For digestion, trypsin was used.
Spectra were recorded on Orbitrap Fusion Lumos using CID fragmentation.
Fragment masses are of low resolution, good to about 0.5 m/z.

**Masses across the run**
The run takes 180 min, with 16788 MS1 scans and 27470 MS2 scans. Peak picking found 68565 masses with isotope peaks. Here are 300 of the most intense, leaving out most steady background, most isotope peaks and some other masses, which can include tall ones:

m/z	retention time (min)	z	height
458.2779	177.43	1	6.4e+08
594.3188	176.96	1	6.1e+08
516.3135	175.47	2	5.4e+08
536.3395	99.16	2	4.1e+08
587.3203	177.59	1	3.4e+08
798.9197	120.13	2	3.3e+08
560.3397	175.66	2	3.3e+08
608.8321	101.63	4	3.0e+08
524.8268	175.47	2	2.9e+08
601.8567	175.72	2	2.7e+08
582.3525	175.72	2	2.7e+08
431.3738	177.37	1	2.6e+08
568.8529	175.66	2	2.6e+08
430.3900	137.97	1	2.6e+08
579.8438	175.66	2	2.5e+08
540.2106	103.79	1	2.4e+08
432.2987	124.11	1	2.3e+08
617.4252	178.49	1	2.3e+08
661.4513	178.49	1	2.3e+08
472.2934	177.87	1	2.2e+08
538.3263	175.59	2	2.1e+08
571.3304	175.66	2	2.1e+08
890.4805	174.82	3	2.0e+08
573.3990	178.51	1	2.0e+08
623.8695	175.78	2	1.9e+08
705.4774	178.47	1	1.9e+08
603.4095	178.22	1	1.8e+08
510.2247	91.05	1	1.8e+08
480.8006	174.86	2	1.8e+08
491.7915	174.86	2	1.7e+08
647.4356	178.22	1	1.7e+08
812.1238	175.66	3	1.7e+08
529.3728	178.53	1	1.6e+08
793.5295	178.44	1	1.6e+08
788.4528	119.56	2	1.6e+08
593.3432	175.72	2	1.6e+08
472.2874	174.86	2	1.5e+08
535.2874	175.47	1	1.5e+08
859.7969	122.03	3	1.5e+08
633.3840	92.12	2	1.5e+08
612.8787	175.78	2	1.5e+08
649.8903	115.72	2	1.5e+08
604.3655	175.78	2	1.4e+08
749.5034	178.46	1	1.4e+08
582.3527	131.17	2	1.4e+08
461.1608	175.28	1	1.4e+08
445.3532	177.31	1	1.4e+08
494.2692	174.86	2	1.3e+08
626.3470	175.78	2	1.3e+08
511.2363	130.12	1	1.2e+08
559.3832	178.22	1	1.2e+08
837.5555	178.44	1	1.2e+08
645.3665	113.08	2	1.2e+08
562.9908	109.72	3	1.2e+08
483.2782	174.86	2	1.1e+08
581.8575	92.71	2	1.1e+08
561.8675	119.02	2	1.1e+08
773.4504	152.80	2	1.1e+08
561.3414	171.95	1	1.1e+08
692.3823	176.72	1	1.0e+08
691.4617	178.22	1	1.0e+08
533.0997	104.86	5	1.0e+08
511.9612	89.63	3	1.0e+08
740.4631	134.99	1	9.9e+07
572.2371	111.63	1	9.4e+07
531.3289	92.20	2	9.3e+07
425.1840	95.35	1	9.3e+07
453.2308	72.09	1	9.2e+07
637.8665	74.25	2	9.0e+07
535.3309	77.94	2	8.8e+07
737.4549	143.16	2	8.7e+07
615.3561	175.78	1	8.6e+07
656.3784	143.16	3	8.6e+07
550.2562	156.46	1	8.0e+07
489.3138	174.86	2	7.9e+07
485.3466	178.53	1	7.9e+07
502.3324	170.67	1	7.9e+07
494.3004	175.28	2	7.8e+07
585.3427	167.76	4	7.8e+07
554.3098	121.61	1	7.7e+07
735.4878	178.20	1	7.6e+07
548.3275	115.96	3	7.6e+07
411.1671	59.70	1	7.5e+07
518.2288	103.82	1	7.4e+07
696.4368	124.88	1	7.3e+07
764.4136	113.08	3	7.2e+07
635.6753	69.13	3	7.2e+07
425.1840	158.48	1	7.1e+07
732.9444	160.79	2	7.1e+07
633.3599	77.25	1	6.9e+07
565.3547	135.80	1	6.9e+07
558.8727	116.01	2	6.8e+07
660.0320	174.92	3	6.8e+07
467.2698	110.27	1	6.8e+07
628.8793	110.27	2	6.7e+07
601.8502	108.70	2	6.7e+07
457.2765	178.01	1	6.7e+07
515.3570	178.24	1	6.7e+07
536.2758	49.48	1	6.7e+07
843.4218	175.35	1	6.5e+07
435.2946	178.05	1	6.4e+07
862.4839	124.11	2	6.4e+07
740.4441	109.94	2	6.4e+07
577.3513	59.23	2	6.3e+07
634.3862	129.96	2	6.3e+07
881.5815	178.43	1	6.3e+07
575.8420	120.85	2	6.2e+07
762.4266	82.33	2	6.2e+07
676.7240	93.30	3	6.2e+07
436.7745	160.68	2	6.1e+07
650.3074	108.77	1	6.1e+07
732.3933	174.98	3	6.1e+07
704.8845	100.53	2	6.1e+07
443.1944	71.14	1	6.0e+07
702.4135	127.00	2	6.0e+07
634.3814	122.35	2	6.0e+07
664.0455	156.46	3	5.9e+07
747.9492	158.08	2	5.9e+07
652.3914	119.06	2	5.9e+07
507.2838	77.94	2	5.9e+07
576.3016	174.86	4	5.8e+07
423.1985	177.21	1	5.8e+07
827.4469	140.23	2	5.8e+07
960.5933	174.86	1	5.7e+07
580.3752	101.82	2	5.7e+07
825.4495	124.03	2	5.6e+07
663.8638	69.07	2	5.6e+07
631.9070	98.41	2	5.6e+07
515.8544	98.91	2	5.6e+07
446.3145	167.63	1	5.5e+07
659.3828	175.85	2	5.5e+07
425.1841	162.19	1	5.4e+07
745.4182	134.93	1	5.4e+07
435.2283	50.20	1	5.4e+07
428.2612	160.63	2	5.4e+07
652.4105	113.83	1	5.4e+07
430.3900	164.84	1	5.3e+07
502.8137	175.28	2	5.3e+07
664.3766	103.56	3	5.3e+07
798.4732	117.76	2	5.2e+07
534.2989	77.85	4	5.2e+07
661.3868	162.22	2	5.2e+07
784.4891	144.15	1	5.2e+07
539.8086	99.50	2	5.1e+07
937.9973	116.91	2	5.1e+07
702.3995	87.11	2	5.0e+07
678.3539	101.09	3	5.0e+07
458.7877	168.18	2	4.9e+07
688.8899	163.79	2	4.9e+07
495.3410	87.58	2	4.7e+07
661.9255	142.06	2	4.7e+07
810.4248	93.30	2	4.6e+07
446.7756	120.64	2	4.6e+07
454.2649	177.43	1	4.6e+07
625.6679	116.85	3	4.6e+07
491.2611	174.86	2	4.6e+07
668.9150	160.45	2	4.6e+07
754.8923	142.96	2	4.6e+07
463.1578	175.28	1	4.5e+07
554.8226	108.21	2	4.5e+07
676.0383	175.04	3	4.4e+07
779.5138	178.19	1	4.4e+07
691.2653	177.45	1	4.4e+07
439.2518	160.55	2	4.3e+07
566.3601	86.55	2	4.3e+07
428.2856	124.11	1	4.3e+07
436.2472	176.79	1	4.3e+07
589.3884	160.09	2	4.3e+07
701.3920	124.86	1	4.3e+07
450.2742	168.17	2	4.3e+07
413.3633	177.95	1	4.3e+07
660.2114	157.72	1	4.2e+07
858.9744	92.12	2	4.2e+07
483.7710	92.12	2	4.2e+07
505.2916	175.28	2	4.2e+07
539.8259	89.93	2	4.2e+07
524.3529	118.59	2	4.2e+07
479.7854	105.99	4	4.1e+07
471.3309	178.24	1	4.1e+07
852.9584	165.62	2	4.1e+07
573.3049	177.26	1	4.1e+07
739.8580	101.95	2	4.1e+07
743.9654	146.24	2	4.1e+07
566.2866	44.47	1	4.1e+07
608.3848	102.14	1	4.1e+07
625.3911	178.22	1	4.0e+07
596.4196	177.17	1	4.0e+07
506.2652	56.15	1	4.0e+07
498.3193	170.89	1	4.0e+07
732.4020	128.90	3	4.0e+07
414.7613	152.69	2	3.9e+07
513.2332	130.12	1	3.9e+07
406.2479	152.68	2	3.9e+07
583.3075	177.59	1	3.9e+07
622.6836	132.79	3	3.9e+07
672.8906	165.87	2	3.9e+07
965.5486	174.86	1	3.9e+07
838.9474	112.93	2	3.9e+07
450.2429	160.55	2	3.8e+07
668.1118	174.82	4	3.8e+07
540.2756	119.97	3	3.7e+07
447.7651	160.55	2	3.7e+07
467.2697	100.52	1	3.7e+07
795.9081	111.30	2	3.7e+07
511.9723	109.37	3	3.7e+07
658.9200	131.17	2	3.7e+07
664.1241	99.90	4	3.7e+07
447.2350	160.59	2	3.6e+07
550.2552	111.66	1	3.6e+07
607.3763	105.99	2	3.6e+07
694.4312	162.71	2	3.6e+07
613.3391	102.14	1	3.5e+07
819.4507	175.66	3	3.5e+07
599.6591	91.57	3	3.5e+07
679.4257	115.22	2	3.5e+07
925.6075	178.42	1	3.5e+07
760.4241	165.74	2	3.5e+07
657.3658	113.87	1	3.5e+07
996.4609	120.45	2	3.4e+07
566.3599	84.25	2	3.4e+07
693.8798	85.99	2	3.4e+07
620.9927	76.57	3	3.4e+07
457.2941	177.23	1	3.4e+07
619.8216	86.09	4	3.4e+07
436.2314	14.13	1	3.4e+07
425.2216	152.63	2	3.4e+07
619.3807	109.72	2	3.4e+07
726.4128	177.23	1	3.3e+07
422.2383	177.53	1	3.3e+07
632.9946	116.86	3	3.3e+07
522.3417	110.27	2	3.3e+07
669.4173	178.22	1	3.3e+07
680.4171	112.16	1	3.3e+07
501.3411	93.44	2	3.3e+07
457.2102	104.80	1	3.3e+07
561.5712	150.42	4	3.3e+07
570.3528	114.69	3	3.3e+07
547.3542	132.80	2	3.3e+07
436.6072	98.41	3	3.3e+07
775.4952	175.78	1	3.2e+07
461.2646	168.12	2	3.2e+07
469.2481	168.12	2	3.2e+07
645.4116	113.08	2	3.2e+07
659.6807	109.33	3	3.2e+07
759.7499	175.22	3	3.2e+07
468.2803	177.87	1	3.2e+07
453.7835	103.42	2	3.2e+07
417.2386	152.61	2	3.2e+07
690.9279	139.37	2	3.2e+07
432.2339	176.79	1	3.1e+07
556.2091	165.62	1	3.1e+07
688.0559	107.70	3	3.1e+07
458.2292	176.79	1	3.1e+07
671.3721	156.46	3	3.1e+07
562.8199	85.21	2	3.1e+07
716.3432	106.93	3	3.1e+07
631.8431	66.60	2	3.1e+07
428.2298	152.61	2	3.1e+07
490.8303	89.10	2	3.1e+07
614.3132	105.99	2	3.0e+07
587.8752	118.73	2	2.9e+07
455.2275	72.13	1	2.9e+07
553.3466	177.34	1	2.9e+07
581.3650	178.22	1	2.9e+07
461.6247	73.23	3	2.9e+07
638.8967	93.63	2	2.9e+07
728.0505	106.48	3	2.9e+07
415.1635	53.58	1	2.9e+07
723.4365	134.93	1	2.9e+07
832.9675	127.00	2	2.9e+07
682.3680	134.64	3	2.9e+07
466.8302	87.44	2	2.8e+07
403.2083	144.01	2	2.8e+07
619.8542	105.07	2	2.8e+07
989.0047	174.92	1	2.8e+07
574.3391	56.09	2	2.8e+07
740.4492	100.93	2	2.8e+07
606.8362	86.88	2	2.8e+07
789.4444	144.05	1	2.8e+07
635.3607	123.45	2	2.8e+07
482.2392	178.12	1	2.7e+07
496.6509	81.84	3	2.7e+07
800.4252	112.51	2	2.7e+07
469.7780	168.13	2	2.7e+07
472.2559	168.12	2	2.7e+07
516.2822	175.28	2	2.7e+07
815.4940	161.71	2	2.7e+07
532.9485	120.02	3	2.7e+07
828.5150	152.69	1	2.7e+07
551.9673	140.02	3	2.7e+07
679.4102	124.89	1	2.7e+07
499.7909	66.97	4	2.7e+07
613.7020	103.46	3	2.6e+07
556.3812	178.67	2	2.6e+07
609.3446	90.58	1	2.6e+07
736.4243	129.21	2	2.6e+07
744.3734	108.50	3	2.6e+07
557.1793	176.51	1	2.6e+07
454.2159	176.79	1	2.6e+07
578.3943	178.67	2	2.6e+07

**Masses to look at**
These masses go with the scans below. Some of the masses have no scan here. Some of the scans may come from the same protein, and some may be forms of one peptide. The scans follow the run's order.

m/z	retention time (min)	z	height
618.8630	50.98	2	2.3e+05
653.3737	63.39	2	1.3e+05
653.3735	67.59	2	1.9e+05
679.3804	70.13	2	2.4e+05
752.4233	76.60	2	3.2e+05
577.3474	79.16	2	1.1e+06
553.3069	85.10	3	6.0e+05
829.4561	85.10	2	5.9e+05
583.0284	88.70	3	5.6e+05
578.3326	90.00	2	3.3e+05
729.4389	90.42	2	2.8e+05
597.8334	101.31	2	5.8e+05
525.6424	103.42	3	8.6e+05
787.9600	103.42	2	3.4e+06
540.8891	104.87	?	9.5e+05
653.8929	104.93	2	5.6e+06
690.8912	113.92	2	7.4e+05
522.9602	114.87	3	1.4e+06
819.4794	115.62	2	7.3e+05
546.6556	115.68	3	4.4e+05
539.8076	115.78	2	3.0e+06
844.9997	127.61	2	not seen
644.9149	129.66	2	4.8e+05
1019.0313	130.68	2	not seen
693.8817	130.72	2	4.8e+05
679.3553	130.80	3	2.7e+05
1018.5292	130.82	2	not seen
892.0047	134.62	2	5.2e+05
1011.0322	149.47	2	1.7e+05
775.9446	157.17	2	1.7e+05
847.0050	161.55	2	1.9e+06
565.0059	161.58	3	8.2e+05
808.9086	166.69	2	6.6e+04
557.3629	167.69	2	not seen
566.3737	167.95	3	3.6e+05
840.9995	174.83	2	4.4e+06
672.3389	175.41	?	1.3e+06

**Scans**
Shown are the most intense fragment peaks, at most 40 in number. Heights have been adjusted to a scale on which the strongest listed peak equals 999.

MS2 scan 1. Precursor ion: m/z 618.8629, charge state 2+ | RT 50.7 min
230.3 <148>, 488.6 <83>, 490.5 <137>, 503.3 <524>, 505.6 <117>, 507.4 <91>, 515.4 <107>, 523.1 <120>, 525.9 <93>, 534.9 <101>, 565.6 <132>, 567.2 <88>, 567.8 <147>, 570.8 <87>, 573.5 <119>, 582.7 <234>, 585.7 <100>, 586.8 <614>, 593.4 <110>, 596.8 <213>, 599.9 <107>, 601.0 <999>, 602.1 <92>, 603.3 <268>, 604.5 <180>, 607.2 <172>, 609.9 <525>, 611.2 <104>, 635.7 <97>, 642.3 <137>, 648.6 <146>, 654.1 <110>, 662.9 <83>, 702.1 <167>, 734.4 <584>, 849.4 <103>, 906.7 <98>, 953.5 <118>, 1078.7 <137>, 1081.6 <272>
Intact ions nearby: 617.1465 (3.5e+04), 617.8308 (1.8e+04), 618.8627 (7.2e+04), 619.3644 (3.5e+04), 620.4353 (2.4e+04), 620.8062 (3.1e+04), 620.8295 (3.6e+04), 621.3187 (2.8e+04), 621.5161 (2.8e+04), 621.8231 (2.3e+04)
Sequence: [+229.1629]-TGDTISGK[+229.1629] (probable, 95%)
Assigned peaks:
734.4,y5
849.4,y6 +D
906.7,y7 +G
503.3,b3 +[+229.1629]-TGD
604.5,b4 +T
609.9,parent-H2O++

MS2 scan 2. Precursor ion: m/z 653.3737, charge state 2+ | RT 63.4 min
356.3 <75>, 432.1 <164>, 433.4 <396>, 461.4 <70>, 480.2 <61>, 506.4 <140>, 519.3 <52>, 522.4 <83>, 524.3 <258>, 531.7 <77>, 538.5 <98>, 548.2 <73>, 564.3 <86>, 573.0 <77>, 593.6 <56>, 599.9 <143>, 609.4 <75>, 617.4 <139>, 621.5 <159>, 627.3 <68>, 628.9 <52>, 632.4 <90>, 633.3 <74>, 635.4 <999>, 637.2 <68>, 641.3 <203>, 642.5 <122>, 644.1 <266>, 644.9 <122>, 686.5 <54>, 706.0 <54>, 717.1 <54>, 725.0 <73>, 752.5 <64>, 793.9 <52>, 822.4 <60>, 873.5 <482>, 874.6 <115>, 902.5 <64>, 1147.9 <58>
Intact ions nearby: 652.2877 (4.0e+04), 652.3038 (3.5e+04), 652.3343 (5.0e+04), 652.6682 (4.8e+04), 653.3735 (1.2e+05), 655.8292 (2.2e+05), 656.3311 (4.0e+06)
Sequence: [+229.1629]-SDLVNDGK[+229.1629] (probable, 95%)
Assigned peaks:
433.4,y2 +GK[+229.1629]
548.2,y3 +D
432.1,b2 +[+229.1629]-SD
873.5,b6
902.5,a7

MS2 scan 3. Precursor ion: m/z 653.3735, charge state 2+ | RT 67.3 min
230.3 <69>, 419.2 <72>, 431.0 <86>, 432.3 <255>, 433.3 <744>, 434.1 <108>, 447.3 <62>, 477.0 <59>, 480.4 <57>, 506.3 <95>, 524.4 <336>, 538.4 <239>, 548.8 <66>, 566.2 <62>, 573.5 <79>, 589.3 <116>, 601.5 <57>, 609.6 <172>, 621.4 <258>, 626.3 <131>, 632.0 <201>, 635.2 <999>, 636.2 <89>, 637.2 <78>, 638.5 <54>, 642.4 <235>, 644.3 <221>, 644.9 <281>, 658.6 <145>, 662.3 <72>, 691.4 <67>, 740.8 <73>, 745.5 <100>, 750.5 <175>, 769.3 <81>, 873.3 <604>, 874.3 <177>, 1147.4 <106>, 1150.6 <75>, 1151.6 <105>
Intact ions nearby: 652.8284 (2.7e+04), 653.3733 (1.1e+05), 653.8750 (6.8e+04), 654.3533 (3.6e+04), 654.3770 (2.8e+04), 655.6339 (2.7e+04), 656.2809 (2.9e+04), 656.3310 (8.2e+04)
The same precursor as scan 2, but 4 min later. Recurring here: that scan's b2, b6 and y2.
Sequence: [+229.1629]-SDLVNDGK[+229.1629] (probable, 95%)
Assigned peaks:
433.3,y2 +GK[+229.1629]
662.3,y4 +ND
432.3,b2 +[+229.1629]-SD
873.3,b6
626.3,b4-H2O

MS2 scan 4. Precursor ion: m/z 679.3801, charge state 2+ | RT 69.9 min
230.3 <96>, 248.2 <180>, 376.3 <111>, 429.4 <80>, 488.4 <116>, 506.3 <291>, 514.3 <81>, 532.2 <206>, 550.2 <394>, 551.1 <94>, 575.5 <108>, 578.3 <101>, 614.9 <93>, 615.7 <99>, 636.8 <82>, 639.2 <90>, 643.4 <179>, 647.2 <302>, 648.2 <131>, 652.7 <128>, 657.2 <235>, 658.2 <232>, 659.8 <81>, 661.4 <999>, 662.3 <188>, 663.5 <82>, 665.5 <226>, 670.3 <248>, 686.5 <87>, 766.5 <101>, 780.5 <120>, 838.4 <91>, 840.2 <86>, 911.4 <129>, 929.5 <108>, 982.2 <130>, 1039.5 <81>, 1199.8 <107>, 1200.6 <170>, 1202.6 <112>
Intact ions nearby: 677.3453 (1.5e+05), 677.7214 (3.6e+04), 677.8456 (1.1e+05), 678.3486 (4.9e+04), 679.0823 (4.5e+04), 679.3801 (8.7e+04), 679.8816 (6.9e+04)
Sequence: [+229.1629]-AQYTSMAK[+229.1629] (secure, 99%)
Assigned peaks:
376.3,y1 +K[+229.1629]
578.3,y3 +MA
665.5,y4 +S
766.5,y5 +T
929.5,y6 +Y
780.5,b5
911.4,b6 +M
1039.5,y7-H2O
429.4,b2 or y2-H2O
670.3,parent-H2O++

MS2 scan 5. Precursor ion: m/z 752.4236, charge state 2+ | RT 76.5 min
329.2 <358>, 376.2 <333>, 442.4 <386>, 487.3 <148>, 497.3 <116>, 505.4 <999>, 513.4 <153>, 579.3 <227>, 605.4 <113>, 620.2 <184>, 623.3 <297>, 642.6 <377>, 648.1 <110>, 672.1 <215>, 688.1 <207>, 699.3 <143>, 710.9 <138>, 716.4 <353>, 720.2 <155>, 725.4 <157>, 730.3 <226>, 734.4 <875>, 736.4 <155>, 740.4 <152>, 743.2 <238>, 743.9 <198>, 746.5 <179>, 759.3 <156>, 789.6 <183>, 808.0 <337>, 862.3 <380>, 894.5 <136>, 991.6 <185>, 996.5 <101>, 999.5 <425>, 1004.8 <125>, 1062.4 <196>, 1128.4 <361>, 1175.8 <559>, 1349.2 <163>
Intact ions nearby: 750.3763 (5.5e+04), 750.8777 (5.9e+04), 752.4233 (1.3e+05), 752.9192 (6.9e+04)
Sequence: [+229.1629]-VLAEGNADEK[+229.1629] (secure, 99%)
Assigned peaks:
376.2,y1 +K[+229.1629]
505.4,y2 +E
620.2,y3 +D
862.3,y6 +GNA
991.6,y7 +E
1062.4,y8 +A
1175.8,y9 +L
329.2,b1 +[+229.1629]-V
442.4,b2 +L
513.4,b3 +A
642.6,b4 +E
699.3,b5 +G
999.5,b8 +NAD
1128.4,b9 +E
487.3,y2-H2O or y7-H2O++
743.2,parent-H2O++

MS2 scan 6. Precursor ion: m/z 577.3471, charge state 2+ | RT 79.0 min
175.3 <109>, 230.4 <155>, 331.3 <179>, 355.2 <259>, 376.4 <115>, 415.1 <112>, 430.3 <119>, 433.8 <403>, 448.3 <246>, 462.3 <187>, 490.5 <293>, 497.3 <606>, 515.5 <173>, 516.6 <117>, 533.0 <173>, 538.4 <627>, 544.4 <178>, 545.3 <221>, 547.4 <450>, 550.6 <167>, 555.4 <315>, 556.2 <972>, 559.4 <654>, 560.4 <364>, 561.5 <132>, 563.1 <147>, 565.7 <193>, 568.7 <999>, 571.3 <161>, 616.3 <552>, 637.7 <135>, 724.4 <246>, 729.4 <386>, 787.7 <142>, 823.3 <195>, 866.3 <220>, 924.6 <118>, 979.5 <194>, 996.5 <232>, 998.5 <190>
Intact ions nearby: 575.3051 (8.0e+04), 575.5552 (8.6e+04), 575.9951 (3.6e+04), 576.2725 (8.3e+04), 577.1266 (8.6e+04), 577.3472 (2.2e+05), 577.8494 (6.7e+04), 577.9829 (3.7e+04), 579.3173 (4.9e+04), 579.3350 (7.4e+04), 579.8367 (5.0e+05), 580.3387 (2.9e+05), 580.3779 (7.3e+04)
Sequence: [+229.1629]-TVGELHLR (secure, 99%)
Assigned peaks:
175.3,y1 +R
538.4,y4 +LHL
724.4,y6 +GE
823.3,y7 +V
331.3,b1 +[+229.1629]-T
430.3,b2 +V
616.3,b4 +GE
729.4,b5 +L
866.3,b6 +H
433.8,b6++
979.5,b7 +L
490.5,b7++
568.7,parent-H2O++

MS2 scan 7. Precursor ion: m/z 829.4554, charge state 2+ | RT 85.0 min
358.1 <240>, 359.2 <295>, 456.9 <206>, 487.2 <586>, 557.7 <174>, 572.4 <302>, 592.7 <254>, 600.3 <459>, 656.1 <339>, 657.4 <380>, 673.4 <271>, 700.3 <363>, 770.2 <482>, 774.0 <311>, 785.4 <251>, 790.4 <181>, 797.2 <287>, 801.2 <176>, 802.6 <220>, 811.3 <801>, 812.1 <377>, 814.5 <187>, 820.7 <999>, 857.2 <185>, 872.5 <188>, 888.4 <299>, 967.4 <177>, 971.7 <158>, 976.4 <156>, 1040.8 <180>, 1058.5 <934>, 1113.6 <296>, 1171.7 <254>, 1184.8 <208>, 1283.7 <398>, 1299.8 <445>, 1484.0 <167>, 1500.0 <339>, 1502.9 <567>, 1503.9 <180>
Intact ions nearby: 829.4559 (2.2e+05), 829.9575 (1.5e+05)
Sequence: [+229.1629]-EQLGLSQQAVAER (secure, 99%)
Assigned peaks:
673.4,y6
888.4,y8 +SQ
1058.5,y10 +GL
1171.7,y11 +L
1299.8,y12 +Q
359.2,b1 +[+229.1629]-E
487.2,b2 +Q
600.3,b3 +L
657.4,b4 +G
1113.6,b8
1283.7,b10 +AV
358.1,y3-NH3
572.4,a3
820.7,parent-H2O++

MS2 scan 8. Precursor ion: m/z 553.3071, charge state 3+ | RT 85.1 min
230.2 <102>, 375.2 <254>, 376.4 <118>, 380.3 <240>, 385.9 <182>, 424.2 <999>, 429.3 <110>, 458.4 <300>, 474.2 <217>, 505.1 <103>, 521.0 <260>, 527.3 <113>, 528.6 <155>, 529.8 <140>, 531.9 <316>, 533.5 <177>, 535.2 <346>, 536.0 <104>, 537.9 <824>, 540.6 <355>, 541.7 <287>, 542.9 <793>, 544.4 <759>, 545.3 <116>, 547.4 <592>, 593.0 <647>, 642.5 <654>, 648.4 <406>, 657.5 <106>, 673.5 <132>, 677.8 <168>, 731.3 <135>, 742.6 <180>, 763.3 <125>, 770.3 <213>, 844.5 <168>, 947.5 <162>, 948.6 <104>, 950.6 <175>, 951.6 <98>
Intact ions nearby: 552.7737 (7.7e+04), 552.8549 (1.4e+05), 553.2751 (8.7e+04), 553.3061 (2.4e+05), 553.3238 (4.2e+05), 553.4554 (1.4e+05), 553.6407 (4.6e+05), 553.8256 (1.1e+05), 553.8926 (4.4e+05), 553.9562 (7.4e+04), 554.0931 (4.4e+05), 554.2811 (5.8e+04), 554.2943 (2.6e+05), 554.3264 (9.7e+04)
Sequence: [+229.1629]-EQLGLSQQAVAER (secure, 99%)
Assigned peaks:
375.2,y3 +AER
474.2,y4 +V
673.5,y6 +QA
529.8,y10++
657.5,b4
770.3,b5 +L
429.3,b6++ +S
593.0,b9++ +QQA
642.5,b10++ +V
677.8,b11++ +A
742.6,b12++ +E
527.3,y5-H2O
521.0,y10-H2O++
547.4,parent-H2O+++

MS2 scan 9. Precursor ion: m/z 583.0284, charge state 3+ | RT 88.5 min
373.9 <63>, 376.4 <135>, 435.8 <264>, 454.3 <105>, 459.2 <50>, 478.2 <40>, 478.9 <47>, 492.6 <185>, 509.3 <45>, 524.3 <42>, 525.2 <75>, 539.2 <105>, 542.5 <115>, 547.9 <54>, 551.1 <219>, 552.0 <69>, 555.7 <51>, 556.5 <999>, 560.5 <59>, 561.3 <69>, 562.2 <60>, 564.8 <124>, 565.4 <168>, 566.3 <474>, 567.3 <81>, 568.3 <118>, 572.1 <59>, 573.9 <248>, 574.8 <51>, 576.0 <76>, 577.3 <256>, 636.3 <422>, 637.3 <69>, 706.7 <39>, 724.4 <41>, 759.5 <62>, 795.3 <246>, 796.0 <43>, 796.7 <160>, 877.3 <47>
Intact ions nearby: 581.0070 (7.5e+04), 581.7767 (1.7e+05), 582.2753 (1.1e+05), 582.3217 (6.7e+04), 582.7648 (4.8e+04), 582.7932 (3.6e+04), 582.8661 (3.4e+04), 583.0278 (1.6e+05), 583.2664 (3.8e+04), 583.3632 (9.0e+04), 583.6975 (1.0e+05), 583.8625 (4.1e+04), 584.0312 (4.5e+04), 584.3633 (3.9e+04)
Sequence: [+229.1629]-K[+229.1629]PGEIQPYK[+229.1629] (probable, 95%)
Assigned peaks:
376.4,y1 +K[+229.1629]
539.2,y2 +Y
636.3,y3 +P
435.8,b4++
492.6,b5++ +I
556.5,b6++ +Q
724.4,b3-NH3
577.3,parent-H2O+++
637.3,y3 M+1

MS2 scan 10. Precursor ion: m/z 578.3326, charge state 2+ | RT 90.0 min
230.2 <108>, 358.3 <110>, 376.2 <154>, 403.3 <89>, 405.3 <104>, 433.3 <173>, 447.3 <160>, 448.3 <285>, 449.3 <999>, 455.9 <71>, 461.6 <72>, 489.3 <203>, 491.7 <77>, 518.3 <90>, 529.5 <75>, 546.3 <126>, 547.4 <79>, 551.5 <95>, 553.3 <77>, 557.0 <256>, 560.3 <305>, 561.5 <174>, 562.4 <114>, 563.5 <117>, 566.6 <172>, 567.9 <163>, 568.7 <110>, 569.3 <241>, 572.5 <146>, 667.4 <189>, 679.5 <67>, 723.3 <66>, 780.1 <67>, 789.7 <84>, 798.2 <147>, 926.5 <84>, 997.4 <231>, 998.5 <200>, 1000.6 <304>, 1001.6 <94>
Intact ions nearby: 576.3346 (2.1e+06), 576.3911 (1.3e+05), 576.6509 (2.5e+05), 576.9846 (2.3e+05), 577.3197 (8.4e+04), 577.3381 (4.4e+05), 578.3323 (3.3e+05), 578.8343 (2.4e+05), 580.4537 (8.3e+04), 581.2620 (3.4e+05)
Sequence: [+229.1629]-GAMSFGK[+229.1629] (probable, 90%)
Assigned peaks:
376.2,y1 +K[+229.1629]
433.3,y2 +G
667.4,y4 +SF
489.3,b3 +[+229.1629]-GAM
723.3,b5 +SF
358.3,b2 or y1-H2O
569.3,parent-H2O++

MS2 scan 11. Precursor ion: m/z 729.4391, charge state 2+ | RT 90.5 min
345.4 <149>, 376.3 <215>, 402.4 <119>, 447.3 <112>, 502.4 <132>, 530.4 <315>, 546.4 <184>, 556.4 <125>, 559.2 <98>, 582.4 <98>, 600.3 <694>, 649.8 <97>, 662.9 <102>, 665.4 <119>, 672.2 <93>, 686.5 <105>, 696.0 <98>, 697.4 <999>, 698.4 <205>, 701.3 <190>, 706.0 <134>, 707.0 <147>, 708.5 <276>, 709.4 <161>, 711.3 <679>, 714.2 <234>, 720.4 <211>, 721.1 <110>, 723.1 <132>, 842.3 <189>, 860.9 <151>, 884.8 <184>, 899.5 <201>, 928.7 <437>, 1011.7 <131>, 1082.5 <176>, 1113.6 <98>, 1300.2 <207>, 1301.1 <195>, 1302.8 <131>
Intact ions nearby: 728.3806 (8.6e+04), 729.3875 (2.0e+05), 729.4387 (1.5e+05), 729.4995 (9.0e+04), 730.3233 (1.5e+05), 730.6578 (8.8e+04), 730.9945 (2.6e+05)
Sequence: [+229.1629]-DGQPATLVAK[+229.1629] (secure, 99%)
Assigned peaks:
376.3,y1 +K[+229.1629]
447.3,y2 +A
546.4,y3 +V
928.7,y7
1113.6,y9 +GQ
345.4,b1 +[+229.1629]-D
402.4,b2 +G
530.4,b3 +Q
1011.7,b8
1082.5,b9 +A
502.4,a3
720.4,parent-H2O++

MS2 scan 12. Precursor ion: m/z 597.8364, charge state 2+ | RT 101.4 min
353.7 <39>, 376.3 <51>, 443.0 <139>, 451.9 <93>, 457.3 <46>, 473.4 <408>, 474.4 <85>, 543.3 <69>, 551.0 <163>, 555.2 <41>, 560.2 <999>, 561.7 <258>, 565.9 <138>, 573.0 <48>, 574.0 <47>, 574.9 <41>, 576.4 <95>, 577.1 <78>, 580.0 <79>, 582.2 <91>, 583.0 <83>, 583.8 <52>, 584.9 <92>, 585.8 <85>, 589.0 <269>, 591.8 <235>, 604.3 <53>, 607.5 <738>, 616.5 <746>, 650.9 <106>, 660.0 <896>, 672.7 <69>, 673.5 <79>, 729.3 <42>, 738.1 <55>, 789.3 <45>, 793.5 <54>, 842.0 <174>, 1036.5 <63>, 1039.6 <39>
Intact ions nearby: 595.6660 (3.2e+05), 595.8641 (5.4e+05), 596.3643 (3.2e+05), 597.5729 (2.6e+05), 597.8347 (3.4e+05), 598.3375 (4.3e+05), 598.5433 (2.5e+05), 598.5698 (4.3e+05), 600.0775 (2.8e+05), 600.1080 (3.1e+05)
Sequence: [+229.1629]-NLFLSSER (probable, 85%) / other (outside chance, 15%)
Assigned peaks:
457.3,b2 +[+229.1629]-NL
604.3,b3 +F
576.4,a3
589.0,parent-H2O++

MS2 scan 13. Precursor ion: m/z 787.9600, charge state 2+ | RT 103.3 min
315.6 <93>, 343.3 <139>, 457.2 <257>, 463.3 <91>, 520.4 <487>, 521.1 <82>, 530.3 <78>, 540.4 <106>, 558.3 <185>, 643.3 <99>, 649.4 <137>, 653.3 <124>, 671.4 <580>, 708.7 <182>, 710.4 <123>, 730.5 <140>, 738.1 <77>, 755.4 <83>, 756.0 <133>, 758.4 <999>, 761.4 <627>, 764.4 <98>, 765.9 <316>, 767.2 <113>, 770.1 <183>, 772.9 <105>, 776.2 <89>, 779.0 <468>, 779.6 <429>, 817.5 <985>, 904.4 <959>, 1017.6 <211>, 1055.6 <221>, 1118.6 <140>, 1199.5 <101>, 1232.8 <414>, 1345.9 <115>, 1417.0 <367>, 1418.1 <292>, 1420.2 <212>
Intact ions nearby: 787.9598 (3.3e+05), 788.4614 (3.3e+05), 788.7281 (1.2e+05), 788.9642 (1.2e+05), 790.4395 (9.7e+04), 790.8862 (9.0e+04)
Sequence: [+229.1629]-LNTLSPAEGSK[+229.1629] (secure, 99%)
Assigned peaks:
463.3,y2 +SK[+229.1629]
520.4,y3 +G
649.4,y4 +E
817.5,y6 +PA
904.4,y7 +S
1017.6,y8 +L
1118.6,y9 +T
1232.8,y10 +N
343.3,b1 +[+229.1629]-L
457.2,b2 +N
558.3,b3 +T
671.4,b4 +L
758.4,b5 +S
1055.6,b8 +PAE
1199.5,b10 +GS
540.4,b3-H2O
653.3,b4-H2O
530.3,a3
643.3,a4
730.5,a5
779.0,parent-H2O++

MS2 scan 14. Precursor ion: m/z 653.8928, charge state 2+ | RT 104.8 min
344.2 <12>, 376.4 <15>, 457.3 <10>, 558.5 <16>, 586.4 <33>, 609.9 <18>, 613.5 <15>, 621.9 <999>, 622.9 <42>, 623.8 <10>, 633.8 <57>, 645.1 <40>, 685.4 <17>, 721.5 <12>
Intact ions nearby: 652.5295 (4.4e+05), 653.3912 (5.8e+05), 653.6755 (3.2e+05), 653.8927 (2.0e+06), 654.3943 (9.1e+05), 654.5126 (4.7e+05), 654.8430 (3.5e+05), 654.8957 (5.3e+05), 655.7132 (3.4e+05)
Sequence: [+229.1629]-NLEVM[+15.9949]VK[+229.1629] (probable, 90%)
Assigned peaks:
586.4,b3 +[+229.1629]-NLE
645.1,parent-H2O++

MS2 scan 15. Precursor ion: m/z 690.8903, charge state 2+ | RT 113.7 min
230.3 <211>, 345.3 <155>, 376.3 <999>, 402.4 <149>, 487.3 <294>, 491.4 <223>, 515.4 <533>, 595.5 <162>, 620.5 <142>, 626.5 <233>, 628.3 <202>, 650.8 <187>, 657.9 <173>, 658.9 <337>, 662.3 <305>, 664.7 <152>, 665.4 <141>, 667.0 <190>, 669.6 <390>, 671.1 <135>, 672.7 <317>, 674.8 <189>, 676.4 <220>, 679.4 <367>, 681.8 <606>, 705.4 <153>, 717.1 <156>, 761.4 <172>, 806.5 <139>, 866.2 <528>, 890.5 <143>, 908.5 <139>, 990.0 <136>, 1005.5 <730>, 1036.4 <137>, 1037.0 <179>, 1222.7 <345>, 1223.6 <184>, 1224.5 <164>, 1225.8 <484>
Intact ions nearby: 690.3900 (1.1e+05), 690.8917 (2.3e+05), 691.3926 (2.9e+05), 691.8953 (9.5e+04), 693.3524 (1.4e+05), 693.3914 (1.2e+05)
Sequence: [+229.1629]-DGIFVEDK[+229.1629] (secure, 99%)
Assigned peaks:
376.3,y1 +K[+229.1629]
491.4,y2 +D
620.5,y3 +E
866.2,y5 +FV
1036.4,y7 +GI
345.3,b1 +[+229.1629]-D
402.4,b2 +G
515.4,b3 +I
662.3,b4 +F
761.4,b5 +V
890.5,b6 +E
1005.5,b7 +D
487.3,a3
681.8,parent-H2O++

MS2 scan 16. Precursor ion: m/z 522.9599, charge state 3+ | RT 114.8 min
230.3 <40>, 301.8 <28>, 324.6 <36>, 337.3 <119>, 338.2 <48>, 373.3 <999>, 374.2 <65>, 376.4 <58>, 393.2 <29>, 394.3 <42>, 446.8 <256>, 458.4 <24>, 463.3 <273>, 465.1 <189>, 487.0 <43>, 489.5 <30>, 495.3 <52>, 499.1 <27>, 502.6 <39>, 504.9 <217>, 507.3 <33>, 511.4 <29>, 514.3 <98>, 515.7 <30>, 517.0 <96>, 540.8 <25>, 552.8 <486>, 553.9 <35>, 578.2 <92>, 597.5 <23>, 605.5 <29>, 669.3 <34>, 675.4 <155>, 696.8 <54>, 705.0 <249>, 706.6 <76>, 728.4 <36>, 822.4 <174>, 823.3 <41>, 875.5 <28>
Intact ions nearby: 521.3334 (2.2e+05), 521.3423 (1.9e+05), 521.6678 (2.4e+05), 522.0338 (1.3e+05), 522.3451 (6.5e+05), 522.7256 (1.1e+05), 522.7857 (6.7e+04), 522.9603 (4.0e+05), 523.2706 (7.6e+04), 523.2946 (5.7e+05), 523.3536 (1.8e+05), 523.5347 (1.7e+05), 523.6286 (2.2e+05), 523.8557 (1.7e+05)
Sequence: [+229.1629]-RPFDFPDSK[+229.1629] (secure, 99%)
Assigned peaks:
376.4,y1 +K[+229.1629]
463.3,y2 +S
578.2,y3 +D
675.4,y4 +P
822.4,y5 +F
373.3,b4++
446.8,b5++ +F
495.3,b6++ +P
552.8,b7++ +D
465.1,b2-H2O
517.0,parent-H2O+++
823.3,y5 M+1

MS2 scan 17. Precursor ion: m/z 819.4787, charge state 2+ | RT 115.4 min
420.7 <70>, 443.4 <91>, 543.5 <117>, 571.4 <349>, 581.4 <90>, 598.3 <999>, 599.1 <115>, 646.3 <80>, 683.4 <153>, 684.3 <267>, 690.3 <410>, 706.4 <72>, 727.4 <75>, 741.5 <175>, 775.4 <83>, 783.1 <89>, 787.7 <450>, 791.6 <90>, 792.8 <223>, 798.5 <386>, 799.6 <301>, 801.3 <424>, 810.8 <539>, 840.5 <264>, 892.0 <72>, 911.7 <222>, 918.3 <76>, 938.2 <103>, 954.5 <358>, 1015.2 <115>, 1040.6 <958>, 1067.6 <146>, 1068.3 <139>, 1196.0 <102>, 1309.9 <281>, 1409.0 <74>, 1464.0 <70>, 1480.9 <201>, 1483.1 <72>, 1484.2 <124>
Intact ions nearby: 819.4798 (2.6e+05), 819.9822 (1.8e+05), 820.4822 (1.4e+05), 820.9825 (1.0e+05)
Sequence: [+229.1629]-VNQLGVAEPVVQR (secure, 99%)
Assigned peaks:
598.3,y5
727.4,y6 +E
798.5,y7 +A
954.5,y9 +GV
1067.6,y10 +L
1309.9,y12 +NQ
443.4,b2 +[+229.1629]-VN
571.4,b3 +Q
684.3,b4 +L
741.5,b5 +G
840.5,b6 +V
911.7,b7 +A
1040.6,b8 +E
1464.0,b12
581.4,y5-NH3
646.3,y12-H2O++
810.8,parent-H2O++

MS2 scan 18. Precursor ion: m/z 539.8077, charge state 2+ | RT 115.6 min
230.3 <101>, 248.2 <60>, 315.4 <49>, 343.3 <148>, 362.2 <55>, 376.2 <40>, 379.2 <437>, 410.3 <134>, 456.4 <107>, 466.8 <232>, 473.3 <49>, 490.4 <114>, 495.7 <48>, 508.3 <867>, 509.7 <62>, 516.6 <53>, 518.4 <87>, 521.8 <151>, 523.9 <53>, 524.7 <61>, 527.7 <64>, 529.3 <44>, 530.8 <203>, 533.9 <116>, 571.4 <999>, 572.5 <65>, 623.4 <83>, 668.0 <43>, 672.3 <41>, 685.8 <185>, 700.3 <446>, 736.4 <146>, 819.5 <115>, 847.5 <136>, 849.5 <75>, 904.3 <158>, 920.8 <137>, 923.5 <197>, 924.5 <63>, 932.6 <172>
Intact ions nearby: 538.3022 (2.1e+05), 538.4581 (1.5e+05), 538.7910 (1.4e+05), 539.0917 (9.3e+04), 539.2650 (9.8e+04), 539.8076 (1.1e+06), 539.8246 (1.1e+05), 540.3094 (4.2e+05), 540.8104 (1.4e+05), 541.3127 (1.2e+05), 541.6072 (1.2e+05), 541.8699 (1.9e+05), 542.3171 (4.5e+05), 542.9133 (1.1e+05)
Sequence: [+229.1629]-LIDEFGR (secure, 99%)
Assigned peaks:
379.2,y3 +FGR
508.3,y4 +E
623.4,y5 +D
736.4,y6 +I
343.3,b1 +[+229.1629]-L
456.4,b2 +I
571.4,b3 +D
700.3,b4 +E
847.5,b5 +F
362.2,y3-NH3
315.4,a1
819.5,a5
530.8,parent-H2O++
572.5,b3 M+1

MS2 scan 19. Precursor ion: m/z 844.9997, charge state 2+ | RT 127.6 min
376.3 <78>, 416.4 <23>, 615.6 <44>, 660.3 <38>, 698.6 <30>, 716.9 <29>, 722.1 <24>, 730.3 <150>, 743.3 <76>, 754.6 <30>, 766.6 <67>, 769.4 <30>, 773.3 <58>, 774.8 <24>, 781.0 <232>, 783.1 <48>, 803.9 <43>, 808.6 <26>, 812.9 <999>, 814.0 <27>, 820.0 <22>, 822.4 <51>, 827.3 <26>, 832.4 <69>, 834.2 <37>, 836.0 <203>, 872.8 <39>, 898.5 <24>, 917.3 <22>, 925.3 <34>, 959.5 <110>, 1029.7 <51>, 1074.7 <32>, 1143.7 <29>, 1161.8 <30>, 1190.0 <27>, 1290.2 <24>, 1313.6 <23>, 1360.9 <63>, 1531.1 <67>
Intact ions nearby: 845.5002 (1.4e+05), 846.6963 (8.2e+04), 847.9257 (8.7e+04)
Sequence: [+229.1629]-VAQSDSVINGLK[+229.1629] (secure, 99%)
Assigned peaks:
376.3,y1 +K[+229.1629]
660.3,y4 +NGL
959.5,y7 +SVI
1074.7,y8 +D
1161.8,y9 +S
1360.9,y11 +AQ
615.6,b4
730.3,b5 +D
1029.7,b8 +SVI
1313.6,b11 +NGL
898.5,b7-H2O
836.0,parent-H2O++

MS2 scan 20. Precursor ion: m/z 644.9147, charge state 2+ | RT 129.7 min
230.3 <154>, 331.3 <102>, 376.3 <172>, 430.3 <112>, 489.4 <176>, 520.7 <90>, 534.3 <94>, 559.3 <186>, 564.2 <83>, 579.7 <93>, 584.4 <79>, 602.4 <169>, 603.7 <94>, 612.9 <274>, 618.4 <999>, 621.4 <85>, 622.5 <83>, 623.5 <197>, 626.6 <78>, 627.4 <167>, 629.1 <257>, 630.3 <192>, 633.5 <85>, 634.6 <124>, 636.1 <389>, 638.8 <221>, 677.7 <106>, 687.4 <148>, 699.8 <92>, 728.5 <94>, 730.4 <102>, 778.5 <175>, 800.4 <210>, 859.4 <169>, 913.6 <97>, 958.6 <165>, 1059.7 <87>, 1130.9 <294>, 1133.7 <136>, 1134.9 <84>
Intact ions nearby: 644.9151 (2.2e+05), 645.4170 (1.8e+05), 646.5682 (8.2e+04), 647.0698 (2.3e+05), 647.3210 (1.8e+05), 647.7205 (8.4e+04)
Sequence: [+229.1629]-TVEQLLK[+229.1629] (secure, 99%)
Assigned peaks:
376.3,y1 +K[+229.1629]
489.4,y2 +L
602.4,y3 +L
730.4,y4 +Q
859.4,y5 +E
958.6,y6 +V
331.3,b1 +[+229.1629]-T
430.3,b2 +V
559.3,b3 +E
687.4,b4 +Q
800.4,b5 +L
913.6,b6 +L
584.4,y3-H2O
636.1,parent-H2O++

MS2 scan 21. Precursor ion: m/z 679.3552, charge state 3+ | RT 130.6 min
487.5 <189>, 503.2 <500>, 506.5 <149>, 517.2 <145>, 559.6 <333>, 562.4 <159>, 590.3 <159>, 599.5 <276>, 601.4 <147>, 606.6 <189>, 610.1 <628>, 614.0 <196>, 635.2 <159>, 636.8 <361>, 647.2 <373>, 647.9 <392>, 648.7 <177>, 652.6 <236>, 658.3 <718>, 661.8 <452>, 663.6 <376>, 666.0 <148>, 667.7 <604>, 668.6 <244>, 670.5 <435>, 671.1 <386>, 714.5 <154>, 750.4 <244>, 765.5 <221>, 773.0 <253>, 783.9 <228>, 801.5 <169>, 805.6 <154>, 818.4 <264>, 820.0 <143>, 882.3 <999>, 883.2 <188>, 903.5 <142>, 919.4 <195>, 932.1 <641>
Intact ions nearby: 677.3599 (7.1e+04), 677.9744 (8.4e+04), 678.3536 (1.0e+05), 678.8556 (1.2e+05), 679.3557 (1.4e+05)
Sequence: [+229.1629]-ELAASGVM[+15.9949]LTSDENVVR (probable, 90%)
Assigned peaks:
487.5,y4
818.4,y7 +SDE
919.4,y8 +T
590.3,y10++ +M[+15.9949]L
503.2,b8++
559.6,b9++ +L
610.1,b10++ +T
882.3,b15++

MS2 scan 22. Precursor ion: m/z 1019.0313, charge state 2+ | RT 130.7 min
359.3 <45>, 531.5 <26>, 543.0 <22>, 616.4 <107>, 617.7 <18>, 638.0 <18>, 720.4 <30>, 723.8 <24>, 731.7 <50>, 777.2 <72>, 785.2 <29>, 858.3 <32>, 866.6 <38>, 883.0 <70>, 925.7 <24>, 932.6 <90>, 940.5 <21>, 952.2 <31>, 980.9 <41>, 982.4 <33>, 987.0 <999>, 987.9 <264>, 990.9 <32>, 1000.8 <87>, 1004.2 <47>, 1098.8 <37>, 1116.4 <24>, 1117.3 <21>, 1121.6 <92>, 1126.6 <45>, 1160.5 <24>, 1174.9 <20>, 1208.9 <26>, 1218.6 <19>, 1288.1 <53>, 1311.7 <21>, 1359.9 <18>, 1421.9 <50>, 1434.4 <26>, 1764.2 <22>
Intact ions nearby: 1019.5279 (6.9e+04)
Sequence: [+229.1629]-ELAASGVM[+15.9949]LTSDENVVR at M+1 (uncertain, 55%) / other (uncertain, 45%)
Assigned peaks:
616.4,y5
359.3,b1 +[+229.1629]-E
1218.6,b10

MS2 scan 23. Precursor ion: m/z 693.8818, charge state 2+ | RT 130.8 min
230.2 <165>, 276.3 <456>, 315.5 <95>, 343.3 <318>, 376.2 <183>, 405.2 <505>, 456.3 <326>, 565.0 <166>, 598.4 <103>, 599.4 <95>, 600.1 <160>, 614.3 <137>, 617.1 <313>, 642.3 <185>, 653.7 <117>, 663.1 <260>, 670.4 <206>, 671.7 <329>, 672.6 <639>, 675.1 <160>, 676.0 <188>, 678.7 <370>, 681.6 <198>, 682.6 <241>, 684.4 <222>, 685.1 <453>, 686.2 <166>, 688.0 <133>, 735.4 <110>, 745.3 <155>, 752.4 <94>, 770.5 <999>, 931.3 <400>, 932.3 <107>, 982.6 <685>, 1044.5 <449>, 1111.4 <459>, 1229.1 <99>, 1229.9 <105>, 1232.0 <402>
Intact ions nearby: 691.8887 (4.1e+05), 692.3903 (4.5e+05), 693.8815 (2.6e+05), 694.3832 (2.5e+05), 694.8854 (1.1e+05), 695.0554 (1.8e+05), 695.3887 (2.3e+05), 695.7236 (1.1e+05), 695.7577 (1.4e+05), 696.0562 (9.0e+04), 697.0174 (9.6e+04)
Sequence: [+229.1629]-LLWQPDETR (secure, 99%)
Assigned peaks:
276.3,y2 +TR
405.2,y3 +E
745.3,y6 +QPD
931.3,y7 +W
1044.5,y8 +L
343.3,b1 +[+229.1629]-L
456.3,b2 +L
642.3,b3 +W
770.5,b4 +Q
982.6,b6 +PD
752.4,b4-H2O
685.1,parent-H2O++
932.3,y7 M+1

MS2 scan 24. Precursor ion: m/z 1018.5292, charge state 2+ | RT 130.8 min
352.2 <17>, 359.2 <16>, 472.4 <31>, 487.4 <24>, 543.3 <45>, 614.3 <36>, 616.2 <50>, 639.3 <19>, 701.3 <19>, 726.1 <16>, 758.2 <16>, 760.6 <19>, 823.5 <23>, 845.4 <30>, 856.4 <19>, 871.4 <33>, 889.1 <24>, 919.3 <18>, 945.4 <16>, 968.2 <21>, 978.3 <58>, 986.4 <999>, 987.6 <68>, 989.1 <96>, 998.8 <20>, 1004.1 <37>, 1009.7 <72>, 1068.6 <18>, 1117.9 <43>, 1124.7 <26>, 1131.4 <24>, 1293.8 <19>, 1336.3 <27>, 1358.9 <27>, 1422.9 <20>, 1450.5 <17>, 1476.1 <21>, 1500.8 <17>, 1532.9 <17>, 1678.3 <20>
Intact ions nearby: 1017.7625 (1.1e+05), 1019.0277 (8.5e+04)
Sequence: [+229.1629]-ELAASGVM[+15.9949]LTSDENVVR (secure, 99%)
Assigned peaks:
487.4,y4
616.2,y5 +E
472.4,b2 +[+229.1629]-EL
543.3,b3 +A
614.3,b4 +A
1117.9,b9
986.4,b8-H2O
1009.7,parent-H2O++

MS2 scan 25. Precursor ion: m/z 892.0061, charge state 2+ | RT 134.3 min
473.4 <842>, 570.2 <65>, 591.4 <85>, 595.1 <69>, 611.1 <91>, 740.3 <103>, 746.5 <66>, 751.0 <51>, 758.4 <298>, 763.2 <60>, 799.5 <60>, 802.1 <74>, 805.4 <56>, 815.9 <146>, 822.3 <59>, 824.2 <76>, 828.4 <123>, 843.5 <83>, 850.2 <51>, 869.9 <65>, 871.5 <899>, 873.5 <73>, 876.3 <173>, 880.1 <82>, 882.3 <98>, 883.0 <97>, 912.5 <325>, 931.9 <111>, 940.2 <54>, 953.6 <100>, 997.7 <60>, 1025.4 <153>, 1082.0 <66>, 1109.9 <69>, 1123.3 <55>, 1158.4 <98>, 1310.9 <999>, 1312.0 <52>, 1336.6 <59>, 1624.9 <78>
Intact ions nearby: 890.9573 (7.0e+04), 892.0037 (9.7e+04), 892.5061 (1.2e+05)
Sequence: [+229.1629]-YTTYIPINDPK[+229.1629] (secure, 99%)
Assigned peaks:
473.4,y2 +PK[+229.1629]
912.5,y6
1025.4,y7 +I
758.4,b4
871.5,b5 +I
1310.9,b9
570.2,y3-H2O
740.3,b4-H2O
843.5,a5
883.0,parent-H2O++
1312.0,b9 M+1

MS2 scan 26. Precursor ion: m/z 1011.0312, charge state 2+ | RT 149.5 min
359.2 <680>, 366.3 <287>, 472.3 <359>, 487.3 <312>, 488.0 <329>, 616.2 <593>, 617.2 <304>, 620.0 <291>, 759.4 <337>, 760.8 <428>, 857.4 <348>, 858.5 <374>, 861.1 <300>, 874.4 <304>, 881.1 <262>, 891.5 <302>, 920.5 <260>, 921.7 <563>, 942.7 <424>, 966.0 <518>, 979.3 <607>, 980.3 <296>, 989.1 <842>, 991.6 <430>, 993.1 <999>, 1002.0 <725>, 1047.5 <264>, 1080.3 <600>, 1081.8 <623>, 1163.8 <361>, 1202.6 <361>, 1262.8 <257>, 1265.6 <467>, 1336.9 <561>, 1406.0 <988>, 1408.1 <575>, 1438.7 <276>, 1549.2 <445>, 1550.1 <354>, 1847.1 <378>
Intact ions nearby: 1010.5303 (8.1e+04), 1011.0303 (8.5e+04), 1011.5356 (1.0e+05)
Sequence: [+229.1629]-ELAASGVMLTSDENVVR at M+1 (uncertain, 60%) / other (uncertain, 40%)
Assigned peaks:
487.3,y4
616.2,y5 +E
1163.8,y10
1262.8,y11 +V
359.2,b1 +[+229.1629]-E
472.3,b2 +L
857.4,b7
1202.6,b10 +MLT
617.2,y5 M+1

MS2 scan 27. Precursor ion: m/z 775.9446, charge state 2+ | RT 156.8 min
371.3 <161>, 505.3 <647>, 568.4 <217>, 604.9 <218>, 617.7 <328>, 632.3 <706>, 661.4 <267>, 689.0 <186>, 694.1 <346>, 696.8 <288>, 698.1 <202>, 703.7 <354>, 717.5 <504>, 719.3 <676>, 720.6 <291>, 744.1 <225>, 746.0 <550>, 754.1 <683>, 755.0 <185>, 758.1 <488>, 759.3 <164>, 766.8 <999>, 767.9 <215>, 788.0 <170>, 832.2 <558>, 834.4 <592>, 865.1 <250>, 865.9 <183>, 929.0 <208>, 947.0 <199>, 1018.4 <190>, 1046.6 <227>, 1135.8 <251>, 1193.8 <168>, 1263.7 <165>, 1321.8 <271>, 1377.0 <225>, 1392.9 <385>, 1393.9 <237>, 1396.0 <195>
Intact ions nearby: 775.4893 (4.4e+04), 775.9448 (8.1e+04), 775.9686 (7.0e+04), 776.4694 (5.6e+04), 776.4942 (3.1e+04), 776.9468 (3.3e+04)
Sequence: [+229.1629]-QFVDDLVEK[+229.1629] (secure, 98%)
Assigned peaks:
717.5,y4
1193.8,y8
719.3,b4
834.4,b5 +D
505.3,y2 or b2
1046.6,y7 or b7
766.8,parent-H2O++

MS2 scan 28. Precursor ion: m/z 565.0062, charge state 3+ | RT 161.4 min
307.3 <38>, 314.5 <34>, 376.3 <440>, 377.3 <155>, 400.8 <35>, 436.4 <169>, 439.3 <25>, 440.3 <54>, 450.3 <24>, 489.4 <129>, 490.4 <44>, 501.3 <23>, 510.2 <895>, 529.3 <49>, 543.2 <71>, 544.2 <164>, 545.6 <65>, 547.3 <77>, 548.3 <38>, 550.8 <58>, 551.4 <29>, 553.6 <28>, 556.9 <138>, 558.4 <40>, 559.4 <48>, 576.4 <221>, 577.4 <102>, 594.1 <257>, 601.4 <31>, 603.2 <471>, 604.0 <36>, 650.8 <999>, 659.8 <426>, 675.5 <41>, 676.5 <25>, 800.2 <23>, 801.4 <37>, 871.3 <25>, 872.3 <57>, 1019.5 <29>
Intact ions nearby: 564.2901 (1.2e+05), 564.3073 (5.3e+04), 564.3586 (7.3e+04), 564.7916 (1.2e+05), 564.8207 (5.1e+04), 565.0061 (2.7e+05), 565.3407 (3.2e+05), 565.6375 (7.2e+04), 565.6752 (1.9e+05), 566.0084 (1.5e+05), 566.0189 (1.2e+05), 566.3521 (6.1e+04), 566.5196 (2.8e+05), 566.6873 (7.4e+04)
Sequence: [+229.1629]-GQNTGIAFVSLK[+229.1629] (probable, 90%)
Assigned peaks:
376.3,y1 +K[+229.1629]
489.4,y2 +L
576.4,y3 +S
675.5,y4 +V
529.3,b3 +[+229.1629]-GQN
400.8,b6++ +TGI
436.4,b7++ +A
510.2,b8++ +F
603.2,b10++ +VS
659.8,b11++ +L
558.4,y3-H2O
594.1,b10-H2O++
501.3,a3
377.3,y1 M+1
490.4,y2 M+1
577.4,y3 M+1

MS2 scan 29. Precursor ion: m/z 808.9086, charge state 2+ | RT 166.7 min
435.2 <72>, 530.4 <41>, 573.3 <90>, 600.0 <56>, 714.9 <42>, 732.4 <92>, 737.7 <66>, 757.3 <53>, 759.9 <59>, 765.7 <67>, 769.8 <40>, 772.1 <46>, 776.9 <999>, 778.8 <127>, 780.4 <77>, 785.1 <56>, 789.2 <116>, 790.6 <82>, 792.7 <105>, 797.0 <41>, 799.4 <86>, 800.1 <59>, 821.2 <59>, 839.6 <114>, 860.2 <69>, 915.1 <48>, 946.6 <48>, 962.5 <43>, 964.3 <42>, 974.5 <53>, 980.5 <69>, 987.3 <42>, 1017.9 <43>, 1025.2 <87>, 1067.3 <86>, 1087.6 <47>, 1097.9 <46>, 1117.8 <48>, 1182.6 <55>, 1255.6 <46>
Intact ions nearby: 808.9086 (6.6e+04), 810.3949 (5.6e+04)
Sequence: [+229.1629]-DQGPPDLDDIFR (probable, 90%)
Assigned peaks:
435.2,y3 +IFR
778.8,y6 +LDD
1087.6,y9 +PPD
530.4,b3 +[+229.1629]-DQG
839.6,b6 +PPD
1067.3,b8 +LD
1182.6,b9 +D
1255.6,y11-NH3
800.1,parent-H2O++

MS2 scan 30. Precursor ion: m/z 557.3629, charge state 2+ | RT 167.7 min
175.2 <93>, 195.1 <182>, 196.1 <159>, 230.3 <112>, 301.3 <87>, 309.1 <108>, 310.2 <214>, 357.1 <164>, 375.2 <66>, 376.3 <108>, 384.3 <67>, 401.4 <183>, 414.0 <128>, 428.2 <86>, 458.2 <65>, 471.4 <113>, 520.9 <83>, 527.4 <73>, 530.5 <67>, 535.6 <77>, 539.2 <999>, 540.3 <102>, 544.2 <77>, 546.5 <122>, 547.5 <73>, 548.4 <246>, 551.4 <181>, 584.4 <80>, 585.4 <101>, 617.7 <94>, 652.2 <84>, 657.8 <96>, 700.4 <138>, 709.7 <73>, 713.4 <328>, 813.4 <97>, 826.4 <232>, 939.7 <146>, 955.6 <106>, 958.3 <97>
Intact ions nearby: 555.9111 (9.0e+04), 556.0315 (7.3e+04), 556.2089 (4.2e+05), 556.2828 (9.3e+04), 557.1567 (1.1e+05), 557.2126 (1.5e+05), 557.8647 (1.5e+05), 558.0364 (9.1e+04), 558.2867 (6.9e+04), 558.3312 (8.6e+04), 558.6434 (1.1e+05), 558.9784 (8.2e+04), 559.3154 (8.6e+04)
Sequence: [+229.1629]-ALGIELLR (secure, 99%)
Assigned peaks:
175.2,y1 +R
401.4,y3 +LL
530.5,y4 +E
700.4,y6 +GI
813.4,y7 +L
301.3,b1 +[+229.1629]-A
414.0,b2 +L
471.4,b3 +G
584.4,b4 +I
713.4,b5 +E
826.4,b6 +L
939.7,b7 +L
384.3,y3-NH3
548.4,parent-H2O++

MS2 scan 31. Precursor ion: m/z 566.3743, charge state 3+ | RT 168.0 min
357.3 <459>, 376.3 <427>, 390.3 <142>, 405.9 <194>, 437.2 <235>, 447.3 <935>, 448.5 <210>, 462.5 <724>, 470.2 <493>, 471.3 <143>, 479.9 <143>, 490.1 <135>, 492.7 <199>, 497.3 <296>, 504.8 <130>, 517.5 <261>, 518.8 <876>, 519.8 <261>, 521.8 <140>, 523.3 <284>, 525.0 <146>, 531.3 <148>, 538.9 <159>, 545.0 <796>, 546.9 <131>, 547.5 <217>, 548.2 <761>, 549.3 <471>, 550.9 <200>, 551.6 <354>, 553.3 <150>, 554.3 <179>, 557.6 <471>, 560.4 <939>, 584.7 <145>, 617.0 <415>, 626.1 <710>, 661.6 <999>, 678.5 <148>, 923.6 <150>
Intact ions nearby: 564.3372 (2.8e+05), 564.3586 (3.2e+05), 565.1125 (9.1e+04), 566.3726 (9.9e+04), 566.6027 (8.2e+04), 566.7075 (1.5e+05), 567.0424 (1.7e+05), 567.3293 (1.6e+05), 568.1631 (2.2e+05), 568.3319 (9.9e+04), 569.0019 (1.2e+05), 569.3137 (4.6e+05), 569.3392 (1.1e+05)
Sequence: [+229.1629]-RVVEPLITLAK[+229.1629] (secure, 99%)
Assigned peaks:
376.3,y1 +K[+229.1629]
447.3,y2 +A
560.4,y3 +L
492.7,y7++
557.6,y8++ +E
357.3,b4++
405.9,b5++ +P
923.6,b6 +L
462.5,b6++
518.8,b7++ +I
626.1,b9++ +TL
661.6,y4 or b10++
448.5,y2 M+1

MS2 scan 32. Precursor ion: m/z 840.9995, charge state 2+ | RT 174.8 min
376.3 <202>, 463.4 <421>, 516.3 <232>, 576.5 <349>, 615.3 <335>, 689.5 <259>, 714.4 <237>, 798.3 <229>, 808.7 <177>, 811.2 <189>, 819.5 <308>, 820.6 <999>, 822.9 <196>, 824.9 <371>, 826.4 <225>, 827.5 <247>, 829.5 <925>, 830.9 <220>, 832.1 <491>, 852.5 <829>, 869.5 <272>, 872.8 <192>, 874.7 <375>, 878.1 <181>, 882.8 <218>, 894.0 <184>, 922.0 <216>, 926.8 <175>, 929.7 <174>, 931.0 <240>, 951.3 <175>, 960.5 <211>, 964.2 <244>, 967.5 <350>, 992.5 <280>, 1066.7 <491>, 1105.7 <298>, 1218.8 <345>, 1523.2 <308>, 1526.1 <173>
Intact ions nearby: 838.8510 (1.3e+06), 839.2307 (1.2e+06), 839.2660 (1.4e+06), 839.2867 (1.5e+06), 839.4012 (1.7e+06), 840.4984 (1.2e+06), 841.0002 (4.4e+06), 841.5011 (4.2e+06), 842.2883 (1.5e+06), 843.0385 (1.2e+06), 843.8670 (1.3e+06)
Sequence: [+229.1629]-AQSVVDYLISK[+229.1629] (secure, 99%)
Assigned peaks:
376.3,y1 +K[+229.1629]
463.4,y2 +S
576.5,y3 +I
689.5,y4 +L
852.5,y5 +Y
967.5,y6 +D
1066.7,y7 +V
516.3,b3 +[+229.1629]-AQS
615.3,b4 +V
714.4,b5 +V
829.5,b6 +D
992.5,b7 +Y
1105.7,b8 +L
1218.8,b9 +I
832.1,parent-H2O++

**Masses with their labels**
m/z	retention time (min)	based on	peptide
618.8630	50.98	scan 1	[+229.1629]-TGDTISGK[+229.1629]
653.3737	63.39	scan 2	[+229.1629]-SDLVNDGK[+229.1629]
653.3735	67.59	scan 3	[+229.1629]-SDLVNDGK[+229.1629]
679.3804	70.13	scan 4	[+229.1629]-AQYTSMAK[+229.1629]
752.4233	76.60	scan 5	[+229.1629]-VLAEGNADEK[+229.1629]
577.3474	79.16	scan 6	[+229.1629]-TVGELHLR
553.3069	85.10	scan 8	[+229.1629]-EQLGLSQQAVAER
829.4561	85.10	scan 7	[+229.1629]-EQLGLSQQAVAER
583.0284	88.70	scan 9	[+229.1629]-K[+229.1629]PGEIQPYK[+229.1629]
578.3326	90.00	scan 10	[+229.1629]-GAMSFGK[+229.1629]
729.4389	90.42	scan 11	[+229.1629]-DGQPATLVAK[+229.1629]
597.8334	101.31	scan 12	[+229.1629]-NLFLSSER
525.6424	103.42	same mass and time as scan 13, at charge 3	[+229.1629]-LNTLSPAEGSK[+229.1629]
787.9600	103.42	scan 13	[+229.1629]-LNTLSPAEGSK[+229.1629]
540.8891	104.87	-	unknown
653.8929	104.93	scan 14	[+229.1629]-NLEVM[+15.9949]VK[+229.1629]
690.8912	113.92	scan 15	[+229.1629]-DGIFVEDK[+229.1629]
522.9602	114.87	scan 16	[+229.1629]-RPFDFPDSK[+229.1629]
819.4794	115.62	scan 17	[+229.1629]-VNQLGVAEPVVQR
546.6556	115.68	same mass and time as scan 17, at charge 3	[+229.1629]-VNQLGVAEPVVQR
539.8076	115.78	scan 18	[+229.1629]-LIDEFGR
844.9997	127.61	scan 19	[+229.1629]-VAQSDSVINGLK[+229.1629]
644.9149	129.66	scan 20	[+229.1629]-TVEQLLK[+229.1629]
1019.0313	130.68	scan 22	[+229.1629]-ELAASGVM[+15.9949]LTSDENVVR at M+1 (uncertain)
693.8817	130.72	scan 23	[+229.1629]-LLWQPDETR
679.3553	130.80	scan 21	[+229.1629]-ELAASGVM[+15.9949]LTSDENVVR
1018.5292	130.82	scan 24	[+229.1629]-ELAASGVM[+15.9949]LTSDENVVR
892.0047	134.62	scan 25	[+229.1629]-YTTYIPINDPK[+229.1629]
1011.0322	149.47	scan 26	[+229.1629]-ELAASGVMLTSDENVVR at M+1 (uncertain)
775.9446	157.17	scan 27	[+229.1629]-QFVDDLVEK[+229.1629]
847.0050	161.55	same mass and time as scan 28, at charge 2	[+229.1629]-GQNTGIAFVSLK[+229.1629]
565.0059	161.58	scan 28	[+229.1629]-GQNTGIAFVSLK[+229.1629]
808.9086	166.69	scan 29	[+229.1629]-DQGPPDLDDIFR
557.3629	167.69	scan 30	[+229.1629]-ALGIELLR
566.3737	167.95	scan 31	[+229.1629]-RVVEPLITLAK[+229.1629]
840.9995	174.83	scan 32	[+229.1629]-AQSVVDYLISK[+229.1629]
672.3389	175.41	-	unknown